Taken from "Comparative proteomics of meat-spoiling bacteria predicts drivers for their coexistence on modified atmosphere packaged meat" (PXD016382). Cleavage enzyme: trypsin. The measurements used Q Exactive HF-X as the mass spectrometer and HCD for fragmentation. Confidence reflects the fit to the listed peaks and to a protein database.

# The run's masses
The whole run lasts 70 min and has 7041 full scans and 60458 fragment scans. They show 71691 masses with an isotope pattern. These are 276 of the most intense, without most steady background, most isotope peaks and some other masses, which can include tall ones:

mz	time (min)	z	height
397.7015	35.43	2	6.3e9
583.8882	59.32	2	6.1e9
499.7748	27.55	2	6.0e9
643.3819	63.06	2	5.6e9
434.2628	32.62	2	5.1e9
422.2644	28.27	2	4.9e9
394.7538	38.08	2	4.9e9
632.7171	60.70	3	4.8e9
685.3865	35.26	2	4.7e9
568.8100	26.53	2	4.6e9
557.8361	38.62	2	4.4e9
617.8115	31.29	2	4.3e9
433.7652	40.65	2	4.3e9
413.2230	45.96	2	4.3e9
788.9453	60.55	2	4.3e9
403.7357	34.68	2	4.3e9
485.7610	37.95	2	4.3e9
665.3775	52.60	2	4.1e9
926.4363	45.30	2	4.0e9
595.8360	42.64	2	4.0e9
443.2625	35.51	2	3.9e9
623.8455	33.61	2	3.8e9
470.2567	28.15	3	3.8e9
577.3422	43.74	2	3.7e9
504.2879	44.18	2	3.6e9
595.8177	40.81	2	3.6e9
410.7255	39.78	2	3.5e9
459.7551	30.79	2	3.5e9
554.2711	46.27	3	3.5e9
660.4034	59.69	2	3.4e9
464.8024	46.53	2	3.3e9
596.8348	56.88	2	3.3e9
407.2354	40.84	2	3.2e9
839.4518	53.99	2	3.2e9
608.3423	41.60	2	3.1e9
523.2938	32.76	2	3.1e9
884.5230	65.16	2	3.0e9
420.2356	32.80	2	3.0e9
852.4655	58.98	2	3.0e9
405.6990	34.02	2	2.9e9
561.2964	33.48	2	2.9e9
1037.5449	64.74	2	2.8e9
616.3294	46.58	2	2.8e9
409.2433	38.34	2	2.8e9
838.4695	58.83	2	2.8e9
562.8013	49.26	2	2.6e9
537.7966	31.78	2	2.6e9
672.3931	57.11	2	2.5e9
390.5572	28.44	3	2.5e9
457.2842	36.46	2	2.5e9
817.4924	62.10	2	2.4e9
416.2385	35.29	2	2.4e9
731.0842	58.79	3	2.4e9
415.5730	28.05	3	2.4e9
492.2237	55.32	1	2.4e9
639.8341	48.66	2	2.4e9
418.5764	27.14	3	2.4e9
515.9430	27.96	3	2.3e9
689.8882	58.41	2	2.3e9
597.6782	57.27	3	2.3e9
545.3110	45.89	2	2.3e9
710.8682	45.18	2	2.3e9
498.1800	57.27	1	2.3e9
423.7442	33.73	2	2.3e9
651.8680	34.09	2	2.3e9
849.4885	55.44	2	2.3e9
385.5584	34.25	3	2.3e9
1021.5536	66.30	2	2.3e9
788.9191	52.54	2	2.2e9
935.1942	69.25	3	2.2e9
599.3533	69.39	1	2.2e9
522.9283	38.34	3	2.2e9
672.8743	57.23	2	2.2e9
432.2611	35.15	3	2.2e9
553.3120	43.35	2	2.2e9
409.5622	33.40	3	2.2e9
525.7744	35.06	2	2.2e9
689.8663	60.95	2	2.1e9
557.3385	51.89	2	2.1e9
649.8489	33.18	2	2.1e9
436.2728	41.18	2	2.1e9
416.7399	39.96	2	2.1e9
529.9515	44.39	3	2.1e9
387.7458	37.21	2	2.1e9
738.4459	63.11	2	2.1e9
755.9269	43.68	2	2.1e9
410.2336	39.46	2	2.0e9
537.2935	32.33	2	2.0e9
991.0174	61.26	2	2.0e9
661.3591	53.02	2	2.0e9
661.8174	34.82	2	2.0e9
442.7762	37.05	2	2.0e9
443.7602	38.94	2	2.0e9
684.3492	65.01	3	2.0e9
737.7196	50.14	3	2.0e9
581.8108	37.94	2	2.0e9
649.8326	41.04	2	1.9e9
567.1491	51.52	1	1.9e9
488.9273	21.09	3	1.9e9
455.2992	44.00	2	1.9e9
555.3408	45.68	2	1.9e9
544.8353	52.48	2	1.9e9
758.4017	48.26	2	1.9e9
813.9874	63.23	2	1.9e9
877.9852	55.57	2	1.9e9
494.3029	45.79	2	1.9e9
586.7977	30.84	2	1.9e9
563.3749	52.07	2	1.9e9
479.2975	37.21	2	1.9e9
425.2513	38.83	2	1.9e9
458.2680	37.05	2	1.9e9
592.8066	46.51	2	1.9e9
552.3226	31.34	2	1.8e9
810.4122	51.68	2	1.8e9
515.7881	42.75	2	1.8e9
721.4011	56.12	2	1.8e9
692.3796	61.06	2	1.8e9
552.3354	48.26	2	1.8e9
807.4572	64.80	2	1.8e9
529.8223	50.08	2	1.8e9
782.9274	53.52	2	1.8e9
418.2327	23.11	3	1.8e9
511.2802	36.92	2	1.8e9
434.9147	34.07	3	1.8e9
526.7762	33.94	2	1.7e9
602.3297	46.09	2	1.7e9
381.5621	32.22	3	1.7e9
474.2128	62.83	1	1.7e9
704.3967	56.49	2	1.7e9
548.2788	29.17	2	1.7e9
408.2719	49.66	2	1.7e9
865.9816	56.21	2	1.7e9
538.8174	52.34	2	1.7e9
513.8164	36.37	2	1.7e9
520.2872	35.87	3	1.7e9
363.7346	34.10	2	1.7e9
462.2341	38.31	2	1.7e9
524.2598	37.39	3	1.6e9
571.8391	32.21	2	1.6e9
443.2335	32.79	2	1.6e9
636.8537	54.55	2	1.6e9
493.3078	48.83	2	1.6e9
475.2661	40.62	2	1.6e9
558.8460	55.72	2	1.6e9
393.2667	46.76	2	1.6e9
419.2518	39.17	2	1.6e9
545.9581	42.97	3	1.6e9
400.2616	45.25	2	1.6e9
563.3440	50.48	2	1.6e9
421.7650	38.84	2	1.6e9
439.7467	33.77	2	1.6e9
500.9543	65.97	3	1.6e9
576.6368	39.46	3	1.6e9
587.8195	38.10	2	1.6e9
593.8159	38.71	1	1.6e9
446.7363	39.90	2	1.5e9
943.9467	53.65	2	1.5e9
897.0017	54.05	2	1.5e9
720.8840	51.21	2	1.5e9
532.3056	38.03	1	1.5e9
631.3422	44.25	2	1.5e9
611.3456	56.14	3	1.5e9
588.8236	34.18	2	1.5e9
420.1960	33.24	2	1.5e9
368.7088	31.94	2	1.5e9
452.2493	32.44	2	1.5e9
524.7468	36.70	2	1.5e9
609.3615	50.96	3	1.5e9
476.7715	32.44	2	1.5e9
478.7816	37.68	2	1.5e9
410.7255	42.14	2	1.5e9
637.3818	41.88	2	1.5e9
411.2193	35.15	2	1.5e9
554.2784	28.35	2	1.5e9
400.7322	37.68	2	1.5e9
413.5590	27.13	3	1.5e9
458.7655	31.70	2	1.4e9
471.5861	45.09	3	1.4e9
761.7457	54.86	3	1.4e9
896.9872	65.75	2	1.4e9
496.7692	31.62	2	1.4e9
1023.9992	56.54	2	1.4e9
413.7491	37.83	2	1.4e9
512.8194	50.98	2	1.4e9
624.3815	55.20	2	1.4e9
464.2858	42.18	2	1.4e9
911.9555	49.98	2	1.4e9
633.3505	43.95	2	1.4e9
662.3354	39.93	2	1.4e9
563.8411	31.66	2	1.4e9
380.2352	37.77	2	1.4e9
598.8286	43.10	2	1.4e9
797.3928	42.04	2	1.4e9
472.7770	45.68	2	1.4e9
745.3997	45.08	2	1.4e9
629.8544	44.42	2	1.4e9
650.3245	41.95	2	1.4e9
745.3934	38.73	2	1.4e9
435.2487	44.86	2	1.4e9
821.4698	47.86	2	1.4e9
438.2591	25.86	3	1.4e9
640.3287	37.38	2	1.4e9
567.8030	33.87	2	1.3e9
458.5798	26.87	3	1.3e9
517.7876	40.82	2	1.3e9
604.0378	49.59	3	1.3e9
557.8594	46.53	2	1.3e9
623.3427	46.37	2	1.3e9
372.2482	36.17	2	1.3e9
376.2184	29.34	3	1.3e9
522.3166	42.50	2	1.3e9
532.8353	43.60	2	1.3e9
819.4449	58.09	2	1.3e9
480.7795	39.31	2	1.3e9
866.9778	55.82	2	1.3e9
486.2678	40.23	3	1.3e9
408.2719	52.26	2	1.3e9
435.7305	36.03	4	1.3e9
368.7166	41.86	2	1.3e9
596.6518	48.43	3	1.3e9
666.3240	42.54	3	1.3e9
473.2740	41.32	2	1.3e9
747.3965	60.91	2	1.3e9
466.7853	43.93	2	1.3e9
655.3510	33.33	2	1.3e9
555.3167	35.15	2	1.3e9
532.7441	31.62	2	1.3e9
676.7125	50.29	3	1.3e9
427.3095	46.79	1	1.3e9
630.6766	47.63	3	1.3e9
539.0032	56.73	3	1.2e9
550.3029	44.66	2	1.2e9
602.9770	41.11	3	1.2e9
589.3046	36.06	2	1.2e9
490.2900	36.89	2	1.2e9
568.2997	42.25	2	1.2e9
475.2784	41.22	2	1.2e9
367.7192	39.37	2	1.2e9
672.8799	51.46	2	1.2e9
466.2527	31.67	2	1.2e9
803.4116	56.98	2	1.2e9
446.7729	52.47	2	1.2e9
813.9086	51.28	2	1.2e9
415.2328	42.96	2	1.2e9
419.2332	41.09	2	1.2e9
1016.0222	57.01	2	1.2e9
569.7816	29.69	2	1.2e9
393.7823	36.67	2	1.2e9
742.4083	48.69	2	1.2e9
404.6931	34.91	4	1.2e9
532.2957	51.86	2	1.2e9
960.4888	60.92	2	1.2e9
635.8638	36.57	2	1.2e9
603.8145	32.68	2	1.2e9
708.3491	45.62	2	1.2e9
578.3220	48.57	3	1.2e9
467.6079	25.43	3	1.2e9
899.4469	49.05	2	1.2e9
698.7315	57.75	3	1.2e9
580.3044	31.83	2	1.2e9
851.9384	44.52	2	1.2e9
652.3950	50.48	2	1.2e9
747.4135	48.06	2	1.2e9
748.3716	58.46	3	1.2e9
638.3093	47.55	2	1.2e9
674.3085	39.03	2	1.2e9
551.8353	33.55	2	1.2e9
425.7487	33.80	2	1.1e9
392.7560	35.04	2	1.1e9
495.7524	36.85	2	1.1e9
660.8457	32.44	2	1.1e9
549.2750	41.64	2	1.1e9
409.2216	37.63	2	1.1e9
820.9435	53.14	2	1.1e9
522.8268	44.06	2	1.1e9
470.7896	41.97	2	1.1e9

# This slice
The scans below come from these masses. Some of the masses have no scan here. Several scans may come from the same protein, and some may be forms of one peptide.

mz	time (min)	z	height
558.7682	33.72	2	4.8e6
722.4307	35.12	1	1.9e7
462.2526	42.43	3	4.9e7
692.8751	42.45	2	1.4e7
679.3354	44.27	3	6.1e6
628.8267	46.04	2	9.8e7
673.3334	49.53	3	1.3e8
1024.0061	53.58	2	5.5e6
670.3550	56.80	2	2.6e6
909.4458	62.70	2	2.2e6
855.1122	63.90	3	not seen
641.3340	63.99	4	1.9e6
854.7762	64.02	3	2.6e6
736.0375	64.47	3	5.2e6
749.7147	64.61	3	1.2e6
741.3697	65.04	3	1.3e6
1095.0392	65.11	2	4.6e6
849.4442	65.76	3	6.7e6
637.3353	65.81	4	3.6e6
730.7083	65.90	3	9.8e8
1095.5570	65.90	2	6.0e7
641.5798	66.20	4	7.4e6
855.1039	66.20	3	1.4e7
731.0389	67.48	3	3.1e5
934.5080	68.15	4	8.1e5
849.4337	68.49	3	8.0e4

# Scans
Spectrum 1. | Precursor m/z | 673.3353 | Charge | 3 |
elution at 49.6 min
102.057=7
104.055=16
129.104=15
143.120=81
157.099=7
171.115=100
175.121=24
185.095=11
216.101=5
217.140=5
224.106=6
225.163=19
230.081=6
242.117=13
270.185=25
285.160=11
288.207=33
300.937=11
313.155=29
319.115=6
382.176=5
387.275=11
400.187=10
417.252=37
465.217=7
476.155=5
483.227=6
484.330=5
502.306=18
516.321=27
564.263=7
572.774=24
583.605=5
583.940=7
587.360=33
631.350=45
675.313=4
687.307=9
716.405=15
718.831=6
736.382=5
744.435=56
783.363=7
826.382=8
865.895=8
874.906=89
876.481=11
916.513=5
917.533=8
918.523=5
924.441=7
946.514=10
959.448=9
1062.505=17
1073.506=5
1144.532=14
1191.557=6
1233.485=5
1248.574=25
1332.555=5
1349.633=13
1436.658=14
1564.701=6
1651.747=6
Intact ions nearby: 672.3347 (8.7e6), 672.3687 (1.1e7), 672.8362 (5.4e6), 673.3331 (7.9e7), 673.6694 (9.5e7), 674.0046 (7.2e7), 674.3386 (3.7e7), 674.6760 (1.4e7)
ID: unknown

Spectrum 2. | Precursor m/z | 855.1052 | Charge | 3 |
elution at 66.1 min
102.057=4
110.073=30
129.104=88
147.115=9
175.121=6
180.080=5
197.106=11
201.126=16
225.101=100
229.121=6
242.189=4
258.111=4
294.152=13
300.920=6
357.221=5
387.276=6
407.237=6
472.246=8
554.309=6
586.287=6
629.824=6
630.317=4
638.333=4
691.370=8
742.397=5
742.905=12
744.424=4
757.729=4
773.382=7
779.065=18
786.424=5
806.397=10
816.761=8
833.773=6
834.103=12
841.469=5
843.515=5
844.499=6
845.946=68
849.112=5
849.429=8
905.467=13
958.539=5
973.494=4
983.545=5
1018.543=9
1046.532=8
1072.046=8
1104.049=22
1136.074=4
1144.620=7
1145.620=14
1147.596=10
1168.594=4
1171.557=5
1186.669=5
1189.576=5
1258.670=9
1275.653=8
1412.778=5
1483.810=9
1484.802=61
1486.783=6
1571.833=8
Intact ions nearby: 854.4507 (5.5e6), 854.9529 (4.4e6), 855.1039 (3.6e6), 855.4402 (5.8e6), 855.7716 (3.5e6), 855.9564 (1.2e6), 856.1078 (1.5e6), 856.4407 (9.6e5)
ID: DLKN(deam)GTLTEESVQEIVDHFIM(ox)K (99%)
Protein: Formate acetyltransferase (CNY62_04630, A0A291KJ35)
Interpreted peaks:
- immonium E, 102.057
- immonium H, 110.073
- y1-H2O, 129.104
- y1, 147.115
- a2, 201.126
- b2, 229.121
- y2, 294.152
- b3, 357.221
- y3, 407.237
- b4, 472.246
- y4, 554.309
- b11-H2O++, 586.287
- y10-NH3++, 629.824
- b6, 630.317
- y10++, 638.333
- y5, 691.370
- y6-CH4SO, 742.397
- b14++, 773.382
- y20+++, 779.065
- y6, 806.397
- y21+++, 816.761
- parent-CH4SO+++, 833.773
- parent-CH4SO+++ iso1, 834.103
- y7-CH4SO, 841.469
- parent-NH3+++, 849.429
- y7, 905.467
- b9, 973.494
- y8, 1018.543
- y18++, 1046.532
- y19-CH4SO++, 1072.046
- y19++, 1104.049
- y9, 1147.596
- b11-H2O, 1171.557
- b11, 1189.576
- y10, 1275.653

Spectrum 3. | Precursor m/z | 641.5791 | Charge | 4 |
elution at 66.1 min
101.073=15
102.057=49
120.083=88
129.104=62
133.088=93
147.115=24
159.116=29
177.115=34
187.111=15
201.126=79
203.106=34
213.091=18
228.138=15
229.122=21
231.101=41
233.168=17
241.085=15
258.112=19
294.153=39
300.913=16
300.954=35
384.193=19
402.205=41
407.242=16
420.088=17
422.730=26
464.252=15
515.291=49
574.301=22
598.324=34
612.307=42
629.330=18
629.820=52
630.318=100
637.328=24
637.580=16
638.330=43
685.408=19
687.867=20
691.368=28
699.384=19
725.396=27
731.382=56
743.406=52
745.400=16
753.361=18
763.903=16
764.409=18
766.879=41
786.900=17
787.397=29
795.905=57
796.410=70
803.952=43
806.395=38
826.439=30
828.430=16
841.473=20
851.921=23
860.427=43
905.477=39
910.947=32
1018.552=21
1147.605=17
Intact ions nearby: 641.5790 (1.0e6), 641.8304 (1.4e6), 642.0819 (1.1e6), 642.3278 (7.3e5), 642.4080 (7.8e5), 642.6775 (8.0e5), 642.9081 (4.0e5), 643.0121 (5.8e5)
The same neutral mass as scan 2, in a different charge state and at about the same time. Recurring here: that scan's y1, y2, y3, y5, y6, y8, y9 and y10++.
ID: DLKN(deam)GTLTEESVQEIVDHFIM(ox)K (95%)
Protein: Formate acetyltransferase (CNY62_04630, A0A291KJ35)
Interpreted peaks:
- immonium Q, 101.073
- immonium E, 102.057
- immonium F, 120.083
- y1-H2O, 129.104
- y1, 147.115
- int SV-CO, 159.116
- int SV, 187.111
- a2, 201.126
- int TE-CO, 203.106
- int TE-H2O, 213.091
- int VQ, 228.138
- b2, 229.122
- int TE, 231.101
- int QE, 258.112
- y2, 294.153
- int KN(deam)GT, 402.205
- y3, 407.242
- b8++, 422.730
- y9++, 574.301
- b6-H2O, 612.307
- y10-H2O++, 629.330
- y10-NH3++, 629.820
- b6, 630.318
- parent-NH3++++, 637.328
- parent-NH3++++ iso1, 637.580
- y10++, 638.330
- y11++, 687.867
- y5, 691.368
- y12-CH4SO++, 699.384
- b7-H2O, 725.396
- y12++, 731.382
- b7, 743.406
- y13-CH4SO++, 763.903
- y13-CH4SO++ iso1, 764.409
- y13-H2O++, 786.900
- y13-NH3++, 787.397
- y13++, 795.905
- y13++ iso1, 796.410
- y6, 806.395
- b8-H2O, 826.439
- y14-CH4SO++, 828.430
- y7-CH4SO, 841.473
- y14-NH3++, 851.921
- y14++, 860.427
- y15++, 910.947
- y8, 1018.552
- y9, 1147.605

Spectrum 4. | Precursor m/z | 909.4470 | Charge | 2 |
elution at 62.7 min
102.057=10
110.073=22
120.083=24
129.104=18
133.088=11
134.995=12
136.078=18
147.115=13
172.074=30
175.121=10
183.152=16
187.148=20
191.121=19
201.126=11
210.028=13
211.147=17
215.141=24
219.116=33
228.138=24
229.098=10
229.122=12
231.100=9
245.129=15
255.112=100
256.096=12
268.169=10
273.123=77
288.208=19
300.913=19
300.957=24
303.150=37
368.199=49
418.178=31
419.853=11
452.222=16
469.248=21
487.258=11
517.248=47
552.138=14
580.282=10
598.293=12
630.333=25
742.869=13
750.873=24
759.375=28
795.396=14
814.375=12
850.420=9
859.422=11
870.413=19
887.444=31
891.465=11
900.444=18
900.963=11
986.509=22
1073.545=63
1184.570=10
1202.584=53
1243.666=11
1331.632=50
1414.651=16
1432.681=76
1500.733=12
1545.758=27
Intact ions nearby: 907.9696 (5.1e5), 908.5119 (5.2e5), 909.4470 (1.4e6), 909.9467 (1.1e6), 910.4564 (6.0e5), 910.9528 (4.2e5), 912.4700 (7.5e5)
ID: NGTLTEESVQEIVDHF (99%)
Protein: Formate acetyltransferase (CNY62_04630, A0A291KJ35)
Interpreted peaks:
- immonium E, 102.057
- immonium H, 110.073
- immonium F, 120.083
- b2, 172.074
- int TL-CO, 187.148
- int TL, 215.141
- int VQ, 228.138
- int TE, 231.100
- a3, 245.129
- b3-H2O, 255.112
- b3-NH3, 256.096
- b3, 273.123
- y2, 303.150
- b4-H2O, 368.199
- y3, 418.178
- b5-H2O, 469.248
- b5, 487.258
- y4, 517.248
- b6-H2O, 598.293
- y5, 630.333
- y6, 759.375
- b8-H2O, 814.375
- y7-NH3, 870.413
- y7, 887.444
- parent-H2O++, 900.444
- y8, 986.509
- y9, 1073.545
- y10-H2O, 1184.570
- y10, 1202.584
- y11, 1331.632
- y12, 1432.681
- y13, 1545.758

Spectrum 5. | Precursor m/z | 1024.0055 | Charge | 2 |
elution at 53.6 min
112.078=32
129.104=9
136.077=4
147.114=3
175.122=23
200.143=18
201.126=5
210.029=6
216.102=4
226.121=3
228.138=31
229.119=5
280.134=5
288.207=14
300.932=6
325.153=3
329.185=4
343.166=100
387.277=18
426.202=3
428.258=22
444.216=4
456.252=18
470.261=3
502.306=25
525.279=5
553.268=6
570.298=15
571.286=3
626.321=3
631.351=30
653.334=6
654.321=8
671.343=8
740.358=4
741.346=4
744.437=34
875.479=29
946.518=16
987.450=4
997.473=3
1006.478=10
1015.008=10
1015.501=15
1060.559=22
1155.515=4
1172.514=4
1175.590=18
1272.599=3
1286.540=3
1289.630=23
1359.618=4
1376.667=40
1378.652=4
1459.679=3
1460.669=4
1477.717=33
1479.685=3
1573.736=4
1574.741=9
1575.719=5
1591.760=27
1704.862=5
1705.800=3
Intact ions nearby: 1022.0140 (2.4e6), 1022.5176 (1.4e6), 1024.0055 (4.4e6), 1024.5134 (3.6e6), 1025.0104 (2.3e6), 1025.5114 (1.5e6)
ID: (fo)-KADLNTSNDNAMLEDVIR (70%) or K(fo)ADLNTSNDNAMLEDVIR (20%)
The fragments leave the site open.
Protein: Formate acetyltransferase (CNY62_04630, A0A291KJ35)
Interpreted peaks under the best match:
- a1, 129.104
- y1, 175.122
- a2, 200.143
- int NT, 216.102
- b2, 228.138
- y2, 288.207
- b3-H2O, 325.153
- int LNT, 329.185
- b3, 343.166
- y3, 387.277
- a4, 428.258
- int DLNT, 444.216
- b4, 456.252
- y4, 502.306
- b5-NH3, 553.268
- b5, 570.298
- y5, 631.351
- b6-H2O, 653.334
- b6-NH3, 654.321
- b6, 671.343
- b7-NH3, 741.346
- y6, 744.437
- y7, 875.479
- y8, 946.518
- b9, 987.450
- parent-H2O++, 1015.008
- parent-NH3++, 1015.501
- y9, 1060.559
- b11-NH3, 1155.515
- y10, 1175.590
- y11-NH3, 1272.599
- b12-NH3, 1286.540
- y11, 1289.630
- y12, 1376.667
- y13, 1477.717
- y14-NH3, 1574.741
- y14, 1591.760
- y15, 1704.862

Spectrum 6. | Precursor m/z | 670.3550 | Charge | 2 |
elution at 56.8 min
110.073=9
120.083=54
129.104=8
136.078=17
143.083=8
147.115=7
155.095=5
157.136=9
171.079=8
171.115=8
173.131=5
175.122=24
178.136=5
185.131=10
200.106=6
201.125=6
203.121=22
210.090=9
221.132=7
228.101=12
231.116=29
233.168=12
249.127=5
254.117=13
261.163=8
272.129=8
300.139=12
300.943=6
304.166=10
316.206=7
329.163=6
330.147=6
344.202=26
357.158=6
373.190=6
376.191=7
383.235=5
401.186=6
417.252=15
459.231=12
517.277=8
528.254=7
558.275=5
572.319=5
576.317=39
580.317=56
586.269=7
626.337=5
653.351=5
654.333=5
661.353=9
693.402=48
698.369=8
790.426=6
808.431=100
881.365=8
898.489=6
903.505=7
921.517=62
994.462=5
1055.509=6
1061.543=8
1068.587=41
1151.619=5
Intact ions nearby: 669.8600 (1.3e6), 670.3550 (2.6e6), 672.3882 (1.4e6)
ID: TST(-h2o)FLDIYIER (70%) or T(-h2o)STFLDIYIER (10%) or TS(-h2o)TFLDIYIER (5%)
The fragments leave the site open.
Protein: Formate acetyltransferase (CNY62_04630, A0A291KJ35)
Interpreted peaks under the best match:
- immonium F, 120.083
- immonium Y, 136.078
- b2-H2O, 171.079
- y1, 175.122
- int T(-h2o)F-CO, 203.121
- int T(-h2o)F, 231.116
- int FL-CO, 233.168
- b3-H2O, 254.117
- int FL, 261.163
- b3, 272.129
- y2, 304.166
- int T(-h2o)FL, 344.202
- int FLD, 376.191
- b4-H2O, 401.186
- y3, 417.252
- int T(-h2o)FLD, 459.231
- y9++, 576.317
- y4, 580.317
- parent-H2O++, 661.353
- y5, 693.402
- y6-H2O, 790.426
- y6, 808.431
- y7-H2O, 903.505
- y7, 921.517
- y8, 1068.587
- y9, 1151.619

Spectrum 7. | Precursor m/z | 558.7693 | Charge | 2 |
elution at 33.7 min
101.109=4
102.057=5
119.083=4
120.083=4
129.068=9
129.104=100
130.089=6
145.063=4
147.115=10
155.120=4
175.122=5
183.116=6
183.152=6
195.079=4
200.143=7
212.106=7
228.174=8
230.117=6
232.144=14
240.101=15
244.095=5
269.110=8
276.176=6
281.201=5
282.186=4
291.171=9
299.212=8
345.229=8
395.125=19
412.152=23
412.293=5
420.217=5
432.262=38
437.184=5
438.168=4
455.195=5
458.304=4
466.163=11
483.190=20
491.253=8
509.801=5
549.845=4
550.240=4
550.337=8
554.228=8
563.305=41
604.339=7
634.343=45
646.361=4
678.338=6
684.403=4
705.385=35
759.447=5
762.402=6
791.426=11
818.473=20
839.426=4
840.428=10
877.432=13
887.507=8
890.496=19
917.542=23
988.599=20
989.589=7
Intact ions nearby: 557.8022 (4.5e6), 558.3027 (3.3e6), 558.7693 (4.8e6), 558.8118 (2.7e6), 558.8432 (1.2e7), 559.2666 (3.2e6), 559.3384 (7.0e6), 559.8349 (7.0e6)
ID: EQN(-nh3)GAAMSLGR (75%)
Protein: Formate acetyltransferase (CNY62_04630, A0A291KJ35), if the peptide is right
Interpreted peaks:
- a1, 102.057
- y1, 175.122
- a2, 230.117
- y2, 232.144
- b2-H2O, 240.101
- y3, 345.229
- b4-NH3, 395.125
- b4, 412.152
- y4, 432.262
- a5, 455.195
- b5-NH3, 466.163
- b5, 483.190
- b6, 554.228
- y5, 563.305
- y6, 634.343
- y7, 705.385
- y8, 762.402

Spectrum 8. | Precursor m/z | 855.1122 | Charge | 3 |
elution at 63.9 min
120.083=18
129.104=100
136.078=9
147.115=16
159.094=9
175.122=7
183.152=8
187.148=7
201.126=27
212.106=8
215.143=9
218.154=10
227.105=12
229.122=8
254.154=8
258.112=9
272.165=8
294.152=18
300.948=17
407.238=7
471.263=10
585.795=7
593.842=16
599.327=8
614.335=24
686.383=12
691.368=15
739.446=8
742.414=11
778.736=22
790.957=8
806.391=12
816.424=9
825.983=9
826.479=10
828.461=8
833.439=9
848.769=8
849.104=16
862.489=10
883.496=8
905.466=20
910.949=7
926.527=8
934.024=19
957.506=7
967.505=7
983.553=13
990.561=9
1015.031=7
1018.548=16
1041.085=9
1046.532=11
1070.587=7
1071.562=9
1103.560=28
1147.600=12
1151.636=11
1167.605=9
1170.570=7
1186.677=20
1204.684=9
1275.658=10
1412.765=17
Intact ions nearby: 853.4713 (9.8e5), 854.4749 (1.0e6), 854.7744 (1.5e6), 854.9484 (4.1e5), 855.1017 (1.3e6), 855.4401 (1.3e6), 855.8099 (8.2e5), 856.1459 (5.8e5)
ID: DLKNGTLTEESVQEIVDHFIM(ox)K selected as M+1 (99%)
Protein: Formate acetyltransferase (CNY62_04630, A0A291KJ35)
Interpreted peaks:
- immonium F, 120.083
- y1-H2O, 129.104
- y1, 147.115
- a2, 201.126
- b2, 229.122
- int GTL-H2O, 254.154
- int GTL, 272.165
- y2, 294.152
- y3, 407.238
- b4, 471.263
- b11-H2O++, 585.795
- y5, 691.368
- b7, 742.414
- y20+++, 778.736
- y6, 806.391
- parent-CH4SO+++, 833.439
- parent-H2O+++, 848.769
- parent-NH3+++, 849.104
- y7, 905.466
- y15++, 910.949
- y16++, 967.505
- y8, 1018.548
- y18++, 1046.532
- y19++, 1103.560
- y9, 1147.600
- y20++, 1167.605
- b11-H2O, 1170.570
- y10, 1275.658

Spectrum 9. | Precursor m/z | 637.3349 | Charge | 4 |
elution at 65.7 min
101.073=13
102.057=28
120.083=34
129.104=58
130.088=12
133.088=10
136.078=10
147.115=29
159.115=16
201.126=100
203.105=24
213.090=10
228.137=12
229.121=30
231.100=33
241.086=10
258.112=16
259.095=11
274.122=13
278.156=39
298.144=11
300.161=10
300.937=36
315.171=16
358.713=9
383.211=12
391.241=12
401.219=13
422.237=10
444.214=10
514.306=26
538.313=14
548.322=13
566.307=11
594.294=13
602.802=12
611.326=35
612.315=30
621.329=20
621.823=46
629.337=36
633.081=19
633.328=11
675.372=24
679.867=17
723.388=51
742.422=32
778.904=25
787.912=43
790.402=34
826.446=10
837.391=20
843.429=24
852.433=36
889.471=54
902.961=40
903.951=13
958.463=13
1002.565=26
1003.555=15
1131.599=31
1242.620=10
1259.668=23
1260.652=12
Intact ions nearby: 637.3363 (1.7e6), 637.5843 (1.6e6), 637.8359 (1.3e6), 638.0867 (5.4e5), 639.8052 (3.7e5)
ID: DLKNGTLTEESVQEIVDHFIMK (99%)
Protein: Formate acetyltransferase (CNY62_04630, A0A291KJ35)
Interpreted peaks:
- immonium Q, 101.073
- immonium E, 102.057
- immonium F, 120.083
- y1-H2O, 129.104
- y1-NH3, 130.088
- y1, 147.115
- a2, 201.126
- int TE-CO, 203.105
- int TE-H2O, 213.090
- int VQ, 228.137
- b2, 229.121
- int TE, 231.100
- int EE-H2O, 241.086
- int QE, 258.112
- int EE, 259.095
- y2, 278.156
- b6++, 315.171
- y3, 391.241
- int KNGT, 401.219
- b8++, 422.237
- int ESVQ, 444.214
- y4, 538.313
- y9++, 566.307
- b6-H2O, 611.326
- b6-NH3, 612.315
- y10-H2O++, 621.329
- y10-NH3++, 621.823
- b6, 629.337
- parent-NH3++++, 633.081
- parent-NH3++++ iso1, 633.328
- y5, 675.372
- y11++, 679.867
- y12++, 723.388
- b7, 742.422
- y13-H2O++, 778.904
- y13++, 787.912
- y6, 790.402
- b8-NH3, 826.446
- y14-H2O++, 843.429
- y14++, 852.433
- y7, 889.471
- y15++, 902.961
- y8, 1002.565
- y9, 1131.599
- y10-NH3, 1242.620
- y10, 1259.668

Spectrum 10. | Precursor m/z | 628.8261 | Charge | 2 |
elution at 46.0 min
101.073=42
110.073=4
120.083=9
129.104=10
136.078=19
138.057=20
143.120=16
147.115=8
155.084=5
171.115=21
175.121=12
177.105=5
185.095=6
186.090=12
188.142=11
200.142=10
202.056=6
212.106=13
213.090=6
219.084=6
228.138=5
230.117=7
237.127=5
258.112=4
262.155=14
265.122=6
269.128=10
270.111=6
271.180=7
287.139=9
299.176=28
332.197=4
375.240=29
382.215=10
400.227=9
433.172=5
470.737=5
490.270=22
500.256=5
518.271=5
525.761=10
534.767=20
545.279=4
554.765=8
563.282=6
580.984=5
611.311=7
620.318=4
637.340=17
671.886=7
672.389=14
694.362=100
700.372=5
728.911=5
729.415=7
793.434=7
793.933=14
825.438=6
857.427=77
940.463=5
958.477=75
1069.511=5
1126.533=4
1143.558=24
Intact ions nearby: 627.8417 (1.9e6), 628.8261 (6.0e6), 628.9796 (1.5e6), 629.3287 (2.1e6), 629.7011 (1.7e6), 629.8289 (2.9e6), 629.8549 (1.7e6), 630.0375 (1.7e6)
ID: LGQTYGFDISR (99%)
Protein: Formate acetyltransferase (CNY62_04630, A0A291KJ35)
Interpreted peaks:
- immonium Q, 101.073
- immonium F, 120.083
- immonium Y, 136.078
- a2, 143.120
- b2, 171.115
- y1, 175.121
- int GQ, 186.090
- int QT-H2O, 212.106
- int QT, 230.117
- int TY-CO, 237.127
- y2, 262.155
- int TY, 265.122
- int GQT-H2O, 269.128
- a3, 271.180
- int GQT, 287.139
- b3, 299.176
- y3, 375.240
- b4-H2O, 382.215
- b4, 400.227
- y8-H2O++, 470.737
- y4, 490.270
- y9-H2O++, 534.767
- b5-H2O, 545.279
- b6, 620.318
- y5, 637.340
- y6, 694.362
- y7, 857.427
- y8-H2O, 940.463
- y8, 958.477
- y9-NH3, 1069.511
- y10-NH3, 1126.533
- y10, 1143.558

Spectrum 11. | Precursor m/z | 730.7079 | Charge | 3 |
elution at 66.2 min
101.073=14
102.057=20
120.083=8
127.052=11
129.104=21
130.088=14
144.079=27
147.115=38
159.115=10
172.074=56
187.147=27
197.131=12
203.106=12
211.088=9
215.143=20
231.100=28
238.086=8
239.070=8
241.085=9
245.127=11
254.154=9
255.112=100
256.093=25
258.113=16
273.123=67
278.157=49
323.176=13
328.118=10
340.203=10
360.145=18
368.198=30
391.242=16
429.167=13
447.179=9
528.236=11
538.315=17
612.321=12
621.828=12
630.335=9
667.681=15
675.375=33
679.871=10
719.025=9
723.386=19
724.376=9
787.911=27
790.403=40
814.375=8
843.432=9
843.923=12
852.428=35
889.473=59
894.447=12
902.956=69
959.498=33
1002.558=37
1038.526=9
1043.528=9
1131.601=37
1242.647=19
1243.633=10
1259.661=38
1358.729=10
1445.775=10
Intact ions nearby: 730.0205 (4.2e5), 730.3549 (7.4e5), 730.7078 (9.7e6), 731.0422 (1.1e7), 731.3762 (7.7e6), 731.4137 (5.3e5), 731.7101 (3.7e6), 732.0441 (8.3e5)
Against scan 9, this peptide measures about 356.21 Da lighter. The peaks in common include that scan's y8, y9, y10, y11++, y12++, y13++, y14++ and y15++. Shifted by that mass: that scan's b6 to 273.123 (b3 here).
ID: NGTLTEESVQEIVDHFIMK (99%)
Protein: Formate acetyltransferase (CNY62_04630, A0A291KJ35)
Interpreted peaks:
- immonium Q, 101.073
- immonium E, 102.057
- immonium F, 120.083
- y1-H2O, 129.104
- y1-NH3, 130.088
- a2, 144.079
- y1, 147.115
- b2, 172.074
- int TL-CO, 187.147
- int TL-H2O, 197.131
- int TE-CO, 203.106
- int TL, 215.143
- int TE, 231.100
- a3, 245.127
- b3-H2O, 255.112
- b3-NH3, 256.093
- int QE, 258.113
- b3, 273.123
- y2, 278.157
- int TEE, 360.145
- b4-H2O, 368.198
- y3, 391.242
- int TEES, 447.179
- y4, 538.315
- y10-NH3++, 621.828
- y10++, 630.335
- y5, 675.375
- y11++, 679.871
- y12++, 723.386
- y13++, 787.911
- y6, 790.403
- b8-H2O, 814.375
- y14-H2O++, 843.432
- y14-NH3++, 843.923
- y14++, 852.428
- y7, 889.473
- y15-NH3++, 894.447
- y15++, 902.956
- y16++, 959.498
- y8, 1002.558
- y18++, 1038.526
- y9, 1131.601
- y10-NH3, 1242.647
- y10, 1259.661
- y11, 1358.729
- y12, 1445.775

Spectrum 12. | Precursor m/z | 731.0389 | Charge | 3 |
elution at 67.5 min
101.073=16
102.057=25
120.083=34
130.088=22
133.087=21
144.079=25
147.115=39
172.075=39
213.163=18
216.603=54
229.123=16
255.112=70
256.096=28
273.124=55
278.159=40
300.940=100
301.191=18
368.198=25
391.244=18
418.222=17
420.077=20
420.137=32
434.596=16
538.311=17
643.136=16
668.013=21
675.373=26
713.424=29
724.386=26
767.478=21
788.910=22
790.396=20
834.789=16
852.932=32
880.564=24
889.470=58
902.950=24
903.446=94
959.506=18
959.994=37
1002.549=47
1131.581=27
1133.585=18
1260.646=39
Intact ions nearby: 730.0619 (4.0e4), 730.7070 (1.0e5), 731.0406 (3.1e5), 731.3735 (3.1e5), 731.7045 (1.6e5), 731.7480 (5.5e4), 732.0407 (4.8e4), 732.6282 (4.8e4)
Compared with scan 11, this peptide measures about 0.99 Da heavier. Recurring here: scan 11's y2, y3, y4, y5, y6, y7, y8 and y9. Shifted by that mass, divided by the ion's charge: that scan's y10 to 1260.646, y14++ to 852.932, y15++ to 903.446, y16++ to 959.994.
ID: NGTLTEESVQ(deam)EIVDHFIMK (95%)
Protein: Formate acetyltransferase (CNY62_04630, A0A291KJ35)
Interpreted peaks:
- immonium E, 102.057
- immonium F, 120.083
- y1-NH3, 130.088
- a2, 144.079
- y1, 147.115
- b2, 172.075
- int IV, 213.163
- int VQ(deam), 229.123
- b3-H2O, 255.112
- b3-NH3, 256.096
- b3, 273.124
- y2, 278.159
- b4-H2O, 368.198
- y3, 391.244
- y4, 538.311
- y5, 675.373
- y6, 790.396
- y14++, 852.932
- y7, 889.470
- y15++, 903.446
- y16++, 959.994
- y8, 1002.549
- y9, 1131.581
- y10, 1260.646

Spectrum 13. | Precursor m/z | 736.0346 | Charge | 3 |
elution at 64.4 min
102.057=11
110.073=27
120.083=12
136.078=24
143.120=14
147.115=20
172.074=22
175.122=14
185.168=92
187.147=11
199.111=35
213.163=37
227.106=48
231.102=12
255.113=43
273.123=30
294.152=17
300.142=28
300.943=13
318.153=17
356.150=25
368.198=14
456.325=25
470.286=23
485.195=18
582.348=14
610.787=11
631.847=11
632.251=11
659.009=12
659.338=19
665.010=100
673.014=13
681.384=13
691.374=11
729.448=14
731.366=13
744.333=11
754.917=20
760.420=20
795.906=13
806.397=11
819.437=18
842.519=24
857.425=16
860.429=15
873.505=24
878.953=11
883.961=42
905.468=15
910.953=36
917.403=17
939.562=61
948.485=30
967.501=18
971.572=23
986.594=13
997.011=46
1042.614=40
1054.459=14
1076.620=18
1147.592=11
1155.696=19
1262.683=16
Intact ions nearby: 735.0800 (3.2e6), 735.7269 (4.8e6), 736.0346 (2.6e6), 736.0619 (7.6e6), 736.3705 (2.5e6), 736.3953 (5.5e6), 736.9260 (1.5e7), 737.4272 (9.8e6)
Against scan 11, this peptide measures about 15.98 Da heavier. The peaks in common include scan 11's b2, b3 and y1. Shifted by that mass, divided by the ion's charge: that scan's y6 to 806.397, y7 to 905.468, y9 to 1147.592, y13++ to 795.906, y14++ to 860.429.
ID: NGTLTEESVQEIVDHFIM(ox)K (90%)
Protein: Formate acetyltransferase (CNY62_04630, A0A291KJ35)
Interpreted peaks:
- immonium E, 102.057
- immonium H, 110.073
- immonium F, 120.083
- y1, 147.115
- b2, 172.074
- b3-H2O, 255.113
- b3, 273.123
- y2, 294.152
- b4-H2O, 368.198
- y5, 691.374
- y13++, 795.906
- y6, 806.397
- y14++, 860.429
- y15-CH4SO++, 878.953
- y7, 905.468
- y15++, 910.953
- y16++, 967.501
- y9, 1147.592
Probable second peptide in the scan: QSERNEIYAELIEELLEK [z=3] - b6 744.333, y6 760.420, b7 857.425, y7 873.505, y8 986.594

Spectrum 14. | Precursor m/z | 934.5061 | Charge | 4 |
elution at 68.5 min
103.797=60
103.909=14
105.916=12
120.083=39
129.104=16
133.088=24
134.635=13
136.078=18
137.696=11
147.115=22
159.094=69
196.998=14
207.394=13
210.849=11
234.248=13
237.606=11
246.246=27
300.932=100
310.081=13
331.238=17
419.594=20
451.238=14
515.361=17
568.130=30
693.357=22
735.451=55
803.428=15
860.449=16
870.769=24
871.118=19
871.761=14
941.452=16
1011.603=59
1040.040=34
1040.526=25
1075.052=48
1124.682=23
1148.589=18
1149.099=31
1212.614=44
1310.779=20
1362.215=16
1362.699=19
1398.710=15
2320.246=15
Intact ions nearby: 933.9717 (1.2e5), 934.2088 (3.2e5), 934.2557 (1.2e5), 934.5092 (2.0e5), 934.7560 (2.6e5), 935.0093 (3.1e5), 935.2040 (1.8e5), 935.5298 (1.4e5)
ID: KLGQTYGFDISRPAANTQEAFQWLYLGYLAAIK selected as M+1 (90%)
Protein: Formate acetyltransferase (CNY62_04630, A0A291KJ35)
Interpreted peaks:
- immonium F, 120.083
- y1-H2O, 129.104
- immonium Y, 136.078
- y1, 147.115
- immonium W, 159.094
- y3, 331.238
- y5, 515.361
- b19+++, 693.357
- y7, 735.451
- b15++, 803.428
- b16++, 860.449
- b23+++, 870.769
- y23+++, 871.118
- y9, 1011.603
- b20++, 1075.052
- y10, 1124.682
- b21++, 1148.589
- b21++ iso1, 1149.099
- b22++, 1212.614
- y11, 1310.779
- b24++, 1362.215

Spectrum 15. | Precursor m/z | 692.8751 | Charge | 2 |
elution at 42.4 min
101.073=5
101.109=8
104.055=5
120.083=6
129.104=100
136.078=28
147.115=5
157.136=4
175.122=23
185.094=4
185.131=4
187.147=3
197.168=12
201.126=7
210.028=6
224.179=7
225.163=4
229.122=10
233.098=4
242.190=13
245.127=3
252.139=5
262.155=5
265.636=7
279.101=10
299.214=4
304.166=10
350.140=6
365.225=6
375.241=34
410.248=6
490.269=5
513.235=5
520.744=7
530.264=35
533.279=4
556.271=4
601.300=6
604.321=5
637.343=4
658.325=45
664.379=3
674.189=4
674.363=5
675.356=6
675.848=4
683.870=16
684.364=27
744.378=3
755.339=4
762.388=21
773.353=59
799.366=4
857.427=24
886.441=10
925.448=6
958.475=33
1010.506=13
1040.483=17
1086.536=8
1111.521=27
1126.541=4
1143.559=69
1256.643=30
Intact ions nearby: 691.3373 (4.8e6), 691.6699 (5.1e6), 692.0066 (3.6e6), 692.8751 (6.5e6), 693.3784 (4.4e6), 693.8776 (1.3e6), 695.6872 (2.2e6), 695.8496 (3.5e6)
Relative to scan 10, the neutral mass is about 128.10 Da heavier. Shared peaks include scan 10's y1, y2, y3, y4, y5, y7, y8 and y10. Moved by the same mass: scan 10's b2 to 299.214 (b3 here).
ID: KLGQTYGFDISR (99%)
Protein: Formate acetyltransferase (CNY62_04630, A0A291KJ35)
Interpreted peaks:
- immonium Q, 101.073
- a1, 101.109
- immonium F, 120.083
- immonium Y, 136.078
- y1, 175.122
- int IS, 201.126
- b2-H2O, 224.179
- b2-NH3, 225.163
- int DI, 229.122
- b2, 242.190
- y2-NH3, 245.127
- y2, 262.155
- b3, 299.214
- y3, 375.241
- b4-NH3, 410.248
- y4, 490.269
- y5, 637.343
- b6-NH3, 674.363
- parent-H2O++, 683.870
- parent-NH3++, 684.364
- y7, 857.427
- y8, 958.475
- b9, 1010.506
- y9, 1086.536
- y10-NH3, 1126.541
- y10, 1143.559
- y11, 1256.643

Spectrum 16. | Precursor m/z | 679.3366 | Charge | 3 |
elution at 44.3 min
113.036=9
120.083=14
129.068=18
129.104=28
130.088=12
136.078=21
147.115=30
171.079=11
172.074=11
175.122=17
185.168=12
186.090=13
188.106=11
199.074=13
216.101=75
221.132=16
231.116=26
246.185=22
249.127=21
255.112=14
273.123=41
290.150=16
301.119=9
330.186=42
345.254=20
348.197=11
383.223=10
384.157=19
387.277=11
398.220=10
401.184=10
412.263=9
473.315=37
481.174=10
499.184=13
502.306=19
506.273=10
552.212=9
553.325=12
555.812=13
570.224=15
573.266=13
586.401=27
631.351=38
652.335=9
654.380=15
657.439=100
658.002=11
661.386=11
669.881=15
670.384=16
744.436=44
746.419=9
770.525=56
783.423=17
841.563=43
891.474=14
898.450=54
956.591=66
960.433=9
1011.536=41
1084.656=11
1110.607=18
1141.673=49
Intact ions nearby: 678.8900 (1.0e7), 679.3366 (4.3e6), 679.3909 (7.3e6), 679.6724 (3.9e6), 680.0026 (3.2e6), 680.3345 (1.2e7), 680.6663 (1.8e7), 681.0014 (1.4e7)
ID: KADLN(deam)TSNDNAM(ox)LEDVIR (40%) or KADLNTSN(deam)DNAM(ox)LEDVIR (35%) or KADLNTSNDN(deam)AM(ox)LEDVIR (5%)
The fragments leave the site open.
Protein: Formate acetyltransferase (CNY62_04630, A0A291KJ35)
Interpreted peaks under the best match:
- y1, 175.122
- y3, 387.277
- y4, 502.306
- b11++, 573.266
- y5, 631.351
- parent-CH4SO+++, 658.002
- y6, 744.436
- y7, 891.474
- b9, 960.433

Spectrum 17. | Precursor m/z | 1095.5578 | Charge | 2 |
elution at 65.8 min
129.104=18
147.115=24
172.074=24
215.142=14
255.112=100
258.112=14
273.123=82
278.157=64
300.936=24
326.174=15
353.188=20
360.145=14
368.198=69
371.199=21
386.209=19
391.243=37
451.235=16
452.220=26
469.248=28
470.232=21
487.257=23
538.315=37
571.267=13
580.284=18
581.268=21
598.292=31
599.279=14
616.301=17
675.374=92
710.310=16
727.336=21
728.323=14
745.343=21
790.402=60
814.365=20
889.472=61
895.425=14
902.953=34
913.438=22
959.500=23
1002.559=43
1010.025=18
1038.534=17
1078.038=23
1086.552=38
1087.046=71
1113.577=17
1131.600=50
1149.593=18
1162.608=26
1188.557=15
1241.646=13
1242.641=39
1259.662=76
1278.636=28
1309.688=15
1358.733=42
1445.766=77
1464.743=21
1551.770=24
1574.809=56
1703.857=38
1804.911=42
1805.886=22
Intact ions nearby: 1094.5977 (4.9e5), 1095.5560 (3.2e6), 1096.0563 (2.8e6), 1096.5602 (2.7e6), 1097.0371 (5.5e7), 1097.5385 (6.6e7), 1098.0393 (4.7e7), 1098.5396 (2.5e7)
Same neutral mass as scan 11, in a different charge state and at about the same time. Recurring here: scan 11's y8, y9, y10, y11, y12, y15++, y16++ and y18++.
ID: NGTLTEESVQEIVDHFIMK (99%)
Protein: Formate acetyltransferase (CNY62_04630, A0A291KJ35)
Interpreted peaks:
- y1-H2O, 129.104
- y1, 147.115
- b2, 172.074
- int TL, 215.142
- b3-H2O, 255.112
- int QE, 258.112
- b3, 273.123
- y2, 278.157
- int QEI-H2O, 353.188
- int TEE, 360.145
- b4-H2O, 368.198
- int QEI, 371.199
- b4, 386.209
- y3, 391.243
- b5-H2O, 469.248
- b5-NH3, 470.232
- b5, 487.257
- y4, 538.315
- b6-H2O, 598.292
- b6-NH3, 599.279
- b6, 616.301
- y5, 675.374
- b7-H2O, 727.336
- b7-NH3, 728.323
- b7, 745.343
- y6, 790.402
- b8-H2O, 814.365
- y7, 889.472
- y15++, 902.953
- b9-H2O, 913.438
- y16++, 959.500
- y8, 1002.559
- y17++, 1010.025
- y18++, 1038.534
- parent-H2O++, 1086.552
- parent-NH3++, 1087.046
- y9, 1131.600
- b11, 1188.557
- y10-H2O, 1241.646
- y10-NH3, 1242.641
- y10, 1259.662
- y11, 1358.733
- y12, 1445.766
- y13, 1574.809
- y14, 1703.857
- y15, 1804.911

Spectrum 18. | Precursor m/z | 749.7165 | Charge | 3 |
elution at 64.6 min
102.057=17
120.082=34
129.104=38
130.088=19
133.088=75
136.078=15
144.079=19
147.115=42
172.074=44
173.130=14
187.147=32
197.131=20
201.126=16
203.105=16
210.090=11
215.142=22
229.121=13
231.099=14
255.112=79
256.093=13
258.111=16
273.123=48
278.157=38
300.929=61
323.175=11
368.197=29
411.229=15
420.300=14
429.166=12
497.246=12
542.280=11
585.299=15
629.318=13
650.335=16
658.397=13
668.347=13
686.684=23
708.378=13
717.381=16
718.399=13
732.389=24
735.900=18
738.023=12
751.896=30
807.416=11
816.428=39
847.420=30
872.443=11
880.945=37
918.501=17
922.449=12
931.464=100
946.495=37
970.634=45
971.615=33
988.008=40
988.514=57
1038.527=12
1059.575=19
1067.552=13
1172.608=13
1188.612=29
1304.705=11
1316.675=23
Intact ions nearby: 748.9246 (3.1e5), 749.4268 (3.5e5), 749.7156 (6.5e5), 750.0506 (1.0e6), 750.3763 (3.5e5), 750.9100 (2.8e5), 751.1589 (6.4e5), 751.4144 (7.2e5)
Against scan 11, the neutral mass is about 57.03 Da heavier. The peaks in common include scan 11's b2, b3, y1 and y2. Shifted by that mass: scan 11's y5 to 732.389, y6 to 847.420, y7 to 946.495, y8 to 1059.575, y9 to 1188.612.
ID: NGTLTEESVQEIVDH(cam)FIMK (70%)
Protein: Formate acetyltransferase (CNY62_04630, A0A291KJ35), if the peptide is right
Interpreted peaks:
- immonium E, 102.057
- immonium F, 120.082
- y1-H2O, 129.104
- y1-NH3, 130.088
- a2, 144.079
- y1, 147.115
- b2, 172.074
- int TL-CO, 187.147
- int TL-H2O, 197.131
- int TE-CO, 203.105
- int TL, 215.142
- int TE, 231.099
- b3-H2O, 255.112
- b3-NH3, 256.093
- int QE, 258.111
- b3, 273.123
- y2, 278.157
- b4-H2O, 368.197
- y10-NH3++, 650.335
- y11++, 708.378
- y5, 732.389
- y12++, 751.896
- y13-H2O++, 807.416
- y13++, 816.428
- y6, 847.420
- y14-NH3++, 872.443
- y14++, 880.945
- y15-H2O++, 922.449
- y15++, 931.464
- y7, 946.495
- y16++, 988.008
- y16++ iso1, 988.514
- y17++, 1038.527
- y8, 1059.575
- y9, 1188.612
- y10, 1316.675

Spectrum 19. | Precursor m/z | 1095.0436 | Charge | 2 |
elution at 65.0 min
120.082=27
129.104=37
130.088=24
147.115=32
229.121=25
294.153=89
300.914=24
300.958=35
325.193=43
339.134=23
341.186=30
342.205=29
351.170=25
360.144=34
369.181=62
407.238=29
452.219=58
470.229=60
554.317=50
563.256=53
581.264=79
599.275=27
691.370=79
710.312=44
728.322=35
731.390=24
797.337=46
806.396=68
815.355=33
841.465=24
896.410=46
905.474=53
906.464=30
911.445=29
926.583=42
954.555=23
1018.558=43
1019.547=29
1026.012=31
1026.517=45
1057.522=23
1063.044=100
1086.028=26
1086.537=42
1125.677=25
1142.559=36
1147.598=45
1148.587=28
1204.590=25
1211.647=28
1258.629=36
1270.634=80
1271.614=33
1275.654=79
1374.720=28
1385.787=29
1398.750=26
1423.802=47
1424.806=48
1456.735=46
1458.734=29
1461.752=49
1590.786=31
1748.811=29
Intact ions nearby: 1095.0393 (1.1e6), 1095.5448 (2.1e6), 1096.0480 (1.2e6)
Against scan 13, this peptide measures about 17.01 Da lighter. Shared peaks include scan 13's y1, y2, y5, y6, y7 and y9.
ID: N(-nh3)GTLTEESVQEIVDHFIM(ox)K (70%)
Protein: Formate acetyltransferase (CNY62_04630, A0A291KJ35), if the peptide is right
Interpreted peaks:
- immonium F, 120.082
- y1-H2O, 129.104
- y1-NH3, 130.088
- y1, 147.115
- y2, 294.153
- a4, 341.186
- int EIV, 342.205
- b4-H2O, 351.170
- int TEE, 360.144
- b4, 369.181
- y3, 407.238
- b5-H2O, 452.219
- b5, 470.229
- y4, 554.317
- b6-H2O, 581.264
- b6, 599.275
- y5, 691.370
- b7-H2O, 710.312
- b7, 728.322
- y12++, 731.390
- b8-H2O, 797.337
- y6, 806.396
- b8, 815.355
- y7-CH4SO, 841.465
- b9-H2O, 896.410
- y7, 905.474
- y8-CH4SO, 954.555
- y8, 1018.558
- parent-CH4SO++, 1063.044
- parent-H2O++, 1086.028
- parent-NH3++, 1086.537
- y9, 1147.598
- y10-NH3, 1258.629
- y10, 1275.654
- y11, 1374.720
- y12, 1461.752
- y13, 1590.786

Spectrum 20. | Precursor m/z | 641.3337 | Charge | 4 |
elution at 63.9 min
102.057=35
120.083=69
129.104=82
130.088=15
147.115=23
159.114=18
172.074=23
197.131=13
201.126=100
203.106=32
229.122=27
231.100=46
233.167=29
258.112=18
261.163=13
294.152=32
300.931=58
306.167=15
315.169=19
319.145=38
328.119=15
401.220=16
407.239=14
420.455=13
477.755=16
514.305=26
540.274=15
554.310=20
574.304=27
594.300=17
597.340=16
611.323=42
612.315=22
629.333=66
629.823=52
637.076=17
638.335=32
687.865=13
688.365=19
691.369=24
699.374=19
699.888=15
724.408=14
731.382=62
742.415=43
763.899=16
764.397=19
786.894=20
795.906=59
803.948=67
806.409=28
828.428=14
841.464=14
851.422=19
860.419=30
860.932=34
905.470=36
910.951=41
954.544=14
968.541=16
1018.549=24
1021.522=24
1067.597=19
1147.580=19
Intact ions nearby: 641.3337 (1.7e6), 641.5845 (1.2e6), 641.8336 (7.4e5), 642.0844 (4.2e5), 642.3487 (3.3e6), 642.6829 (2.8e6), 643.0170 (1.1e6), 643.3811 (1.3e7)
Relative to scan 3, the neutral mass is about 0.98 Da lighter. Recurring here: scan 3's y9, y9++, y10++, y11++, y12++, y13++, y14++ and y15++. Moved by the same mass: scan 3's b6 to 629.333, b7 to 742.415.
ID: DLKNGTLTEESVQEIVDHFIM(ox)K (99%)
Protein: Formate acetyltransferase (CNY62_04630, A0A291KJ35)
Interpreted peaks:
- immonium E, 102.057
- immonium F, 120.083
- y1-H2O, 129.104
- y1-NH3, 130.088
- y1, 147.115
- int NG, 172.074
- a2, 201.126
- int TE-CO, 203.106
- b2, 229.122
- int TE, 231.100
- int FI-CO, 233.167
- int QE, 258.112
- int FI, 261.163
- y2, 294.152
- b6-H2O++, 306.167
- b6++, 315.169
- int KNGT, 401.220
- y3, 407.239
- b9-H2O++, 477.755
- y4, 554.310
- y9++, 574.304
- b6-H2O, 611.323
- b6-NH3, 612.315
- b6, 629.333
- y10-NH3++, 629.823
- parent-NH3++++, 637.076
- y10++, 638.335
- y11++, 687.865
- y11++ iso1, 688.365
- y5, 691.369
- b7-H2O, 724.408
- y12++, 731.382
- b7, 742.415
- y13-H2O++, 786.894
- y13++, 795.906
- y6, 806.409
- y14-CH4SO++, 828.428
- y7-CH4SO, 841.464
- y14-H2O++, 851.422
- y14++, 860.419
- y7, 905.470
- y15++, 910.951
- y8, 1018.549
- y9, 1147.580

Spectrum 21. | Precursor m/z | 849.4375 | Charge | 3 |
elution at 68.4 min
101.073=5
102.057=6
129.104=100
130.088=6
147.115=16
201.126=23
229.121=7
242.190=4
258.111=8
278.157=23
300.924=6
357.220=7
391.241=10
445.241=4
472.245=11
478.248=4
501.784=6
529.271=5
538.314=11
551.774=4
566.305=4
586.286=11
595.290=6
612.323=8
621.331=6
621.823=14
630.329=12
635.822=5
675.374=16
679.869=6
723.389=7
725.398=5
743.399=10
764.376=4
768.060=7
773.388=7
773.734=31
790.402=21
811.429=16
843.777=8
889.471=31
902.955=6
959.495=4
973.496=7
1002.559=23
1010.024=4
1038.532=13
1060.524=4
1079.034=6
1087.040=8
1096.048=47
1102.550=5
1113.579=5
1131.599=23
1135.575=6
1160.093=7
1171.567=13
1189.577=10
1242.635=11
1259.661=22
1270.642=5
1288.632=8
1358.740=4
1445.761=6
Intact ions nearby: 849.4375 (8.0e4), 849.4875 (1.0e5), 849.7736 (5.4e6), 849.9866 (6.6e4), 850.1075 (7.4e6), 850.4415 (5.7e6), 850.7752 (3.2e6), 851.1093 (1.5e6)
Same neutral mass as scan 9, in a different charge state, but 3 min later. The peaks in common include that scan's y7, y8, y9, y9++, y10, y11++, y12++ and y15++.
ID: DLKNGTLTEESVQEIVDHFIMK (90%)
Protein: Formate acetyltransferase (CNY62_04630, A0A291KJ35)
Interpreted peaks:
- immonium Q, 101.073
- immonium E, 102.057
- y1-H2O, 129.104
- y1-NH3, 130.088
- y1, 147.115
- a2, 201.126
- b2, 229.121
- int LK, 242.190
- int QE, 258.111
- y2, 278.157
- b3, 357.220
- y3, 391.241
- y7++, 445.241
- b9-NH3++, 478.248
- y8++, 501.784
- y4, 538.314
- y9++, 566.305
- b11-NH3++, 586.286
- y10-H2O++, 621.331
- y10-NH3++, 621.823
- y10++, 630.329
- b12-NH3++, 635.822
- y5, 675.374
- y11++, 679.869
- y12++, 723.389
- b7-NH3, 725.398
- b14-NH3++, 764.376
- y6, 790.402
- y7, 889.471
- y15++, 902.955
- y16++, 959.495
- y8, 1002.559
- y17++, 1010.024
- y18++, 1038.532
- y19-NH3++, 1087.040
- y9, 1131.599
- b11-NH3, 1171.567
- y10-NH3, 1242.635
- y10, 1259.661
- b12-NH3, 1270.642
- y11, 1358.740
- y12, 1445.761

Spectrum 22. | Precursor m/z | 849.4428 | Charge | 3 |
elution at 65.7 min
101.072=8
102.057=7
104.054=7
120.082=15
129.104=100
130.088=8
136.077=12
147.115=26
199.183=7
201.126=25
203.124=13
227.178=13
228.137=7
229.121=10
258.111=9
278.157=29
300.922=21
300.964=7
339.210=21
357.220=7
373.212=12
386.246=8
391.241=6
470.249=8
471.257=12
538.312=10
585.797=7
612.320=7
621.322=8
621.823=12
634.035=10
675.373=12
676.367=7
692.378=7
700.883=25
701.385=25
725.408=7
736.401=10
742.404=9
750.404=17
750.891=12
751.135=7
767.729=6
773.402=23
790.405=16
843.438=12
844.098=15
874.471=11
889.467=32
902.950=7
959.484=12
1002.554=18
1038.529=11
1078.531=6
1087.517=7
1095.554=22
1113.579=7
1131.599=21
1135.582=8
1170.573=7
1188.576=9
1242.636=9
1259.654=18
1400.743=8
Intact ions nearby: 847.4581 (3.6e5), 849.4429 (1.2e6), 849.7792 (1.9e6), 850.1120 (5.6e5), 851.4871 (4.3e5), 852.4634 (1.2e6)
The same neutral mass as scan 9, in a different charge state and at about the same time. Recurring here: scan 9's y4, y5, y6, y7, y8, y9, y10 and y15++.
ID: DLKNGTLTEESVQEIVDHFIMK (99%)
Protein: Formate acetyltransferase (CNY62_04630, A0A291KJ35)
Interpreted peaks:
- immonium Q, 101.072
- immonium E, 102.057
- immonium M, 104.054
- immonium F, 120.082
- y1-H2O, 129.104
- y1-NH3, 130.088
- y1, 147.115
- a2, 201.126
- int VQ, 228.137
- b2, 229.121
- int QE, 258.111
- y2, 278.157
- b3-H2O, 339.210
- b3, 357.220
- int GTLT, 373.212
- y3, 391.241
- b4, 471.257
- y4, 538.312
- b11-H2O++, 585.797
- y10-H2O++, 621.322
- y10-NH3++, 621.823
- y5, 675.373
- y20+++, 773.402
- y6, 790.405
- parent-H2O+++, 843.438
- y7, 889.467
- y15++, 902.950
- y16++, 959.484
- y8, 1002.554
- y18++, 1038.529
- b19++, 1078.531
- y19++, 1095.554
- y9-H2O, 1113.579
- y9, 1131.599
- b11-H2O, 1170.573
- b11, 1188.576
- y10-NH3, 1242.636
- y10, 1259.654

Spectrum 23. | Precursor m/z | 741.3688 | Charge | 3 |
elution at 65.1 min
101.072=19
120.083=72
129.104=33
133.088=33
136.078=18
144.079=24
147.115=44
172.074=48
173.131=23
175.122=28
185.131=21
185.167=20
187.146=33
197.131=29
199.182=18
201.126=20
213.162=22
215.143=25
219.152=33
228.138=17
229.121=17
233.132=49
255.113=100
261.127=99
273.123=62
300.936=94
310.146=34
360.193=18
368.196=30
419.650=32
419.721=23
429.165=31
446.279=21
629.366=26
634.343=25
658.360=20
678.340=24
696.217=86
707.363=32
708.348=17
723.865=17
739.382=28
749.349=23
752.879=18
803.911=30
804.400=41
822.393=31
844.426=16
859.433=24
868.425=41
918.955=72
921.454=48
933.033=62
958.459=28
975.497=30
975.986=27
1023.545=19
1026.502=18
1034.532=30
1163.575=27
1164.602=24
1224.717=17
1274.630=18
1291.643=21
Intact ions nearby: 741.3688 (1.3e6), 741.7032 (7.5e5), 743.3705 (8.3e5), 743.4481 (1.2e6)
Compared with scan 11, the neutral mass is about 31.98 Da heavier. Shared peaks include that scan's b2, b3 and y1. Shifted by that mass: that scan's y2 to 310.146, y5 to 707.363, y6 to 822.393, y7 to 921.454, y8 to 1034.532.
ID: NGTLTEESVQEIVDHFIM(diox)K (90%)
Protein: Formate acetyltransferase (CNY62_04630, A0A291KJ35)
Interpreted peaks:
- immonium Q, 101.072
- immonium F, 120.083
- y1-H2O, 129.104
- a2, 144.079
- y1, 147.115
- b2, 172.074
- b3-H2O, 255.113
- b3, 273.123
- y2, 310.146
- b4-H2O, 368.196
- y5, 707.363
- y12++, 739.382
- y13++, 803.911
- y6, 822.393
- y14-H2O++, 859.433
- y14++, 868.425
- y15++, 918.955
- y7, 921.454
- y16++, 975.497
- y8, 1034.532
- y9, 1163.575
- y10-NH3, 1274.630
- y10, 1291.643

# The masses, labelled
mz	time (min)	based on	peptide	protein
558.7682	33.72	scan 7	EQN(-nh3)GAAMSLGR (uncertain)	Formate acetyltransferase (A0A291KJ35), if the peptide is right
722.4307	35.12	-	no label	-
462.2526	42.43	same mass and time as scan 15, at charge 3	KLGQTYGFDISR	Formate acetyltransferase (A0A291KJ35)
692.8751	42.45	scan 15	KLGQTYGFDISR	Formate acetyltransferase (A0A291KJ35)
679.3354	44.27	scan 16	KADLN(deam)TSNDNAM(ox)LEDVIR (site uncertain)	Formate acetyltransferase (A0A291KJ35)
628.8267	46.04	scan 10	LGQTYGFDISR	Formate acetyltransferase (A0A291KJ35)
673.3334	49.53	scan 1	no label	-
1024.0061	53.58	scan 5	(fo)-KADLNTSNDNAMLEDVIR (site uncertain)	Formate acetyltransferase (A0A291KJ35)
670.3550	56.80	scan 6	TST(-h2o)FLDIYIER (site uncertain)	Formate acetyltransferase (A0A291KJ35)
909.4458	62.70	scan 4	NGTLTEESVQEIVDHF	Formate acetyltransferase (A0A291KJ35)
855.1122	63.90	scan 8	DLKNGTLTEESVQEIVDHFIM(ox)K selected as M+1	Formate acetyltransferase (A0A291KJ35)
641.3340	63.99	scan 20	DLKNGTLTEESVQEIVDHFIM(ox)K	Formate acetyltransferase (A0A291KJ35)
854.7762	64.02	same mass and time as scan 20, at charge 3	DLKNGTLTEESVQEIVDHFIM(ox)K	Formate acetyltransferase (A0A291KJ35)
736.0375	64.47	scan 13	NGTLTEESVQEIVDHFIM(ox)K	Formate acetyltransferase (A0A291KJ35)
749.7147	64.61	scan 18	NGTLTEESVQEIVDH(cam)FIMK (uncertain)	Formate acetyltransferase (A0A291KJ35), if the peptide is right
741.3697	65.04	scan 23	NGTLTEESVQEIVDHFIM(diox)K	Formate acetyltransferase (A0A291KJ35)
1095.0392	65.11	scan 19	N(-nh3)GTLTEESVQEIVDHFIM(ox)K (uncertain)	Formate acetyltransferase (A0A291KJ35), if the peptide is right
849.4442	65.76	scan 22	DLKNGTLTEESVQEIVDHFIMK	Formate acetyltransferase (A0A291KJ35)
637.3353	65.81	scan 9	DLKNGTLTEESVQEIVDHFIMK	Formate acetyltransferase (A0A291KJ35)
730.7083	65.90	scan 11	NGTLTEESVQEIVDHFIMK	Formate acetyltransferase (A0A291KJ35)
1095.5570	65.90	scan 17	NGTLTEESVQEIVDHFIMK	Formate acetyltransferase (A0A291KJ35)
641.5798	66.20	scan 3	DLKN(deam)GTLTEESVQEIVDHFIM(ox)K	Formate acetyltransferase (A0A291KJ35)
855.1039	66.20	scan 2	DLKN(deam)GTLTEESVQEIVDHFIM(ox)K	Formate acetyltransferase (A0A291KJ35)
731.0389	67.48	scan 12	NGTLTEESVQ(deam)EIVDHFIMK	Formate acetyltransferase (A0A291KJ35)
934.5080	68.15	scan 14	KLGQTYGFDISRPAANTQEAFQWLYLGYLAAIK selected as M+1	Formate acetyltransferase (A0A291KJ35)
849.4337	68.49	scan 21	DLKNGTLTEESVQEIVDHFIMK	Formate acetyltransferase (A0A291KJ35)

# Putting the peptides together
- Scans 2, 3, 4, 5, 6, 8, 9, 10, 11, 12, 13, 14, 15, 16, 17, 20, 21, 22 and 23: 8 peptides of Formate acetyltransferase (CNY62_04630, A0A291KJ35). These scans cover residues 198-215, 232-264 and 276-308 of its 750 residues. Scans 7, 18 and 19 may belong here too.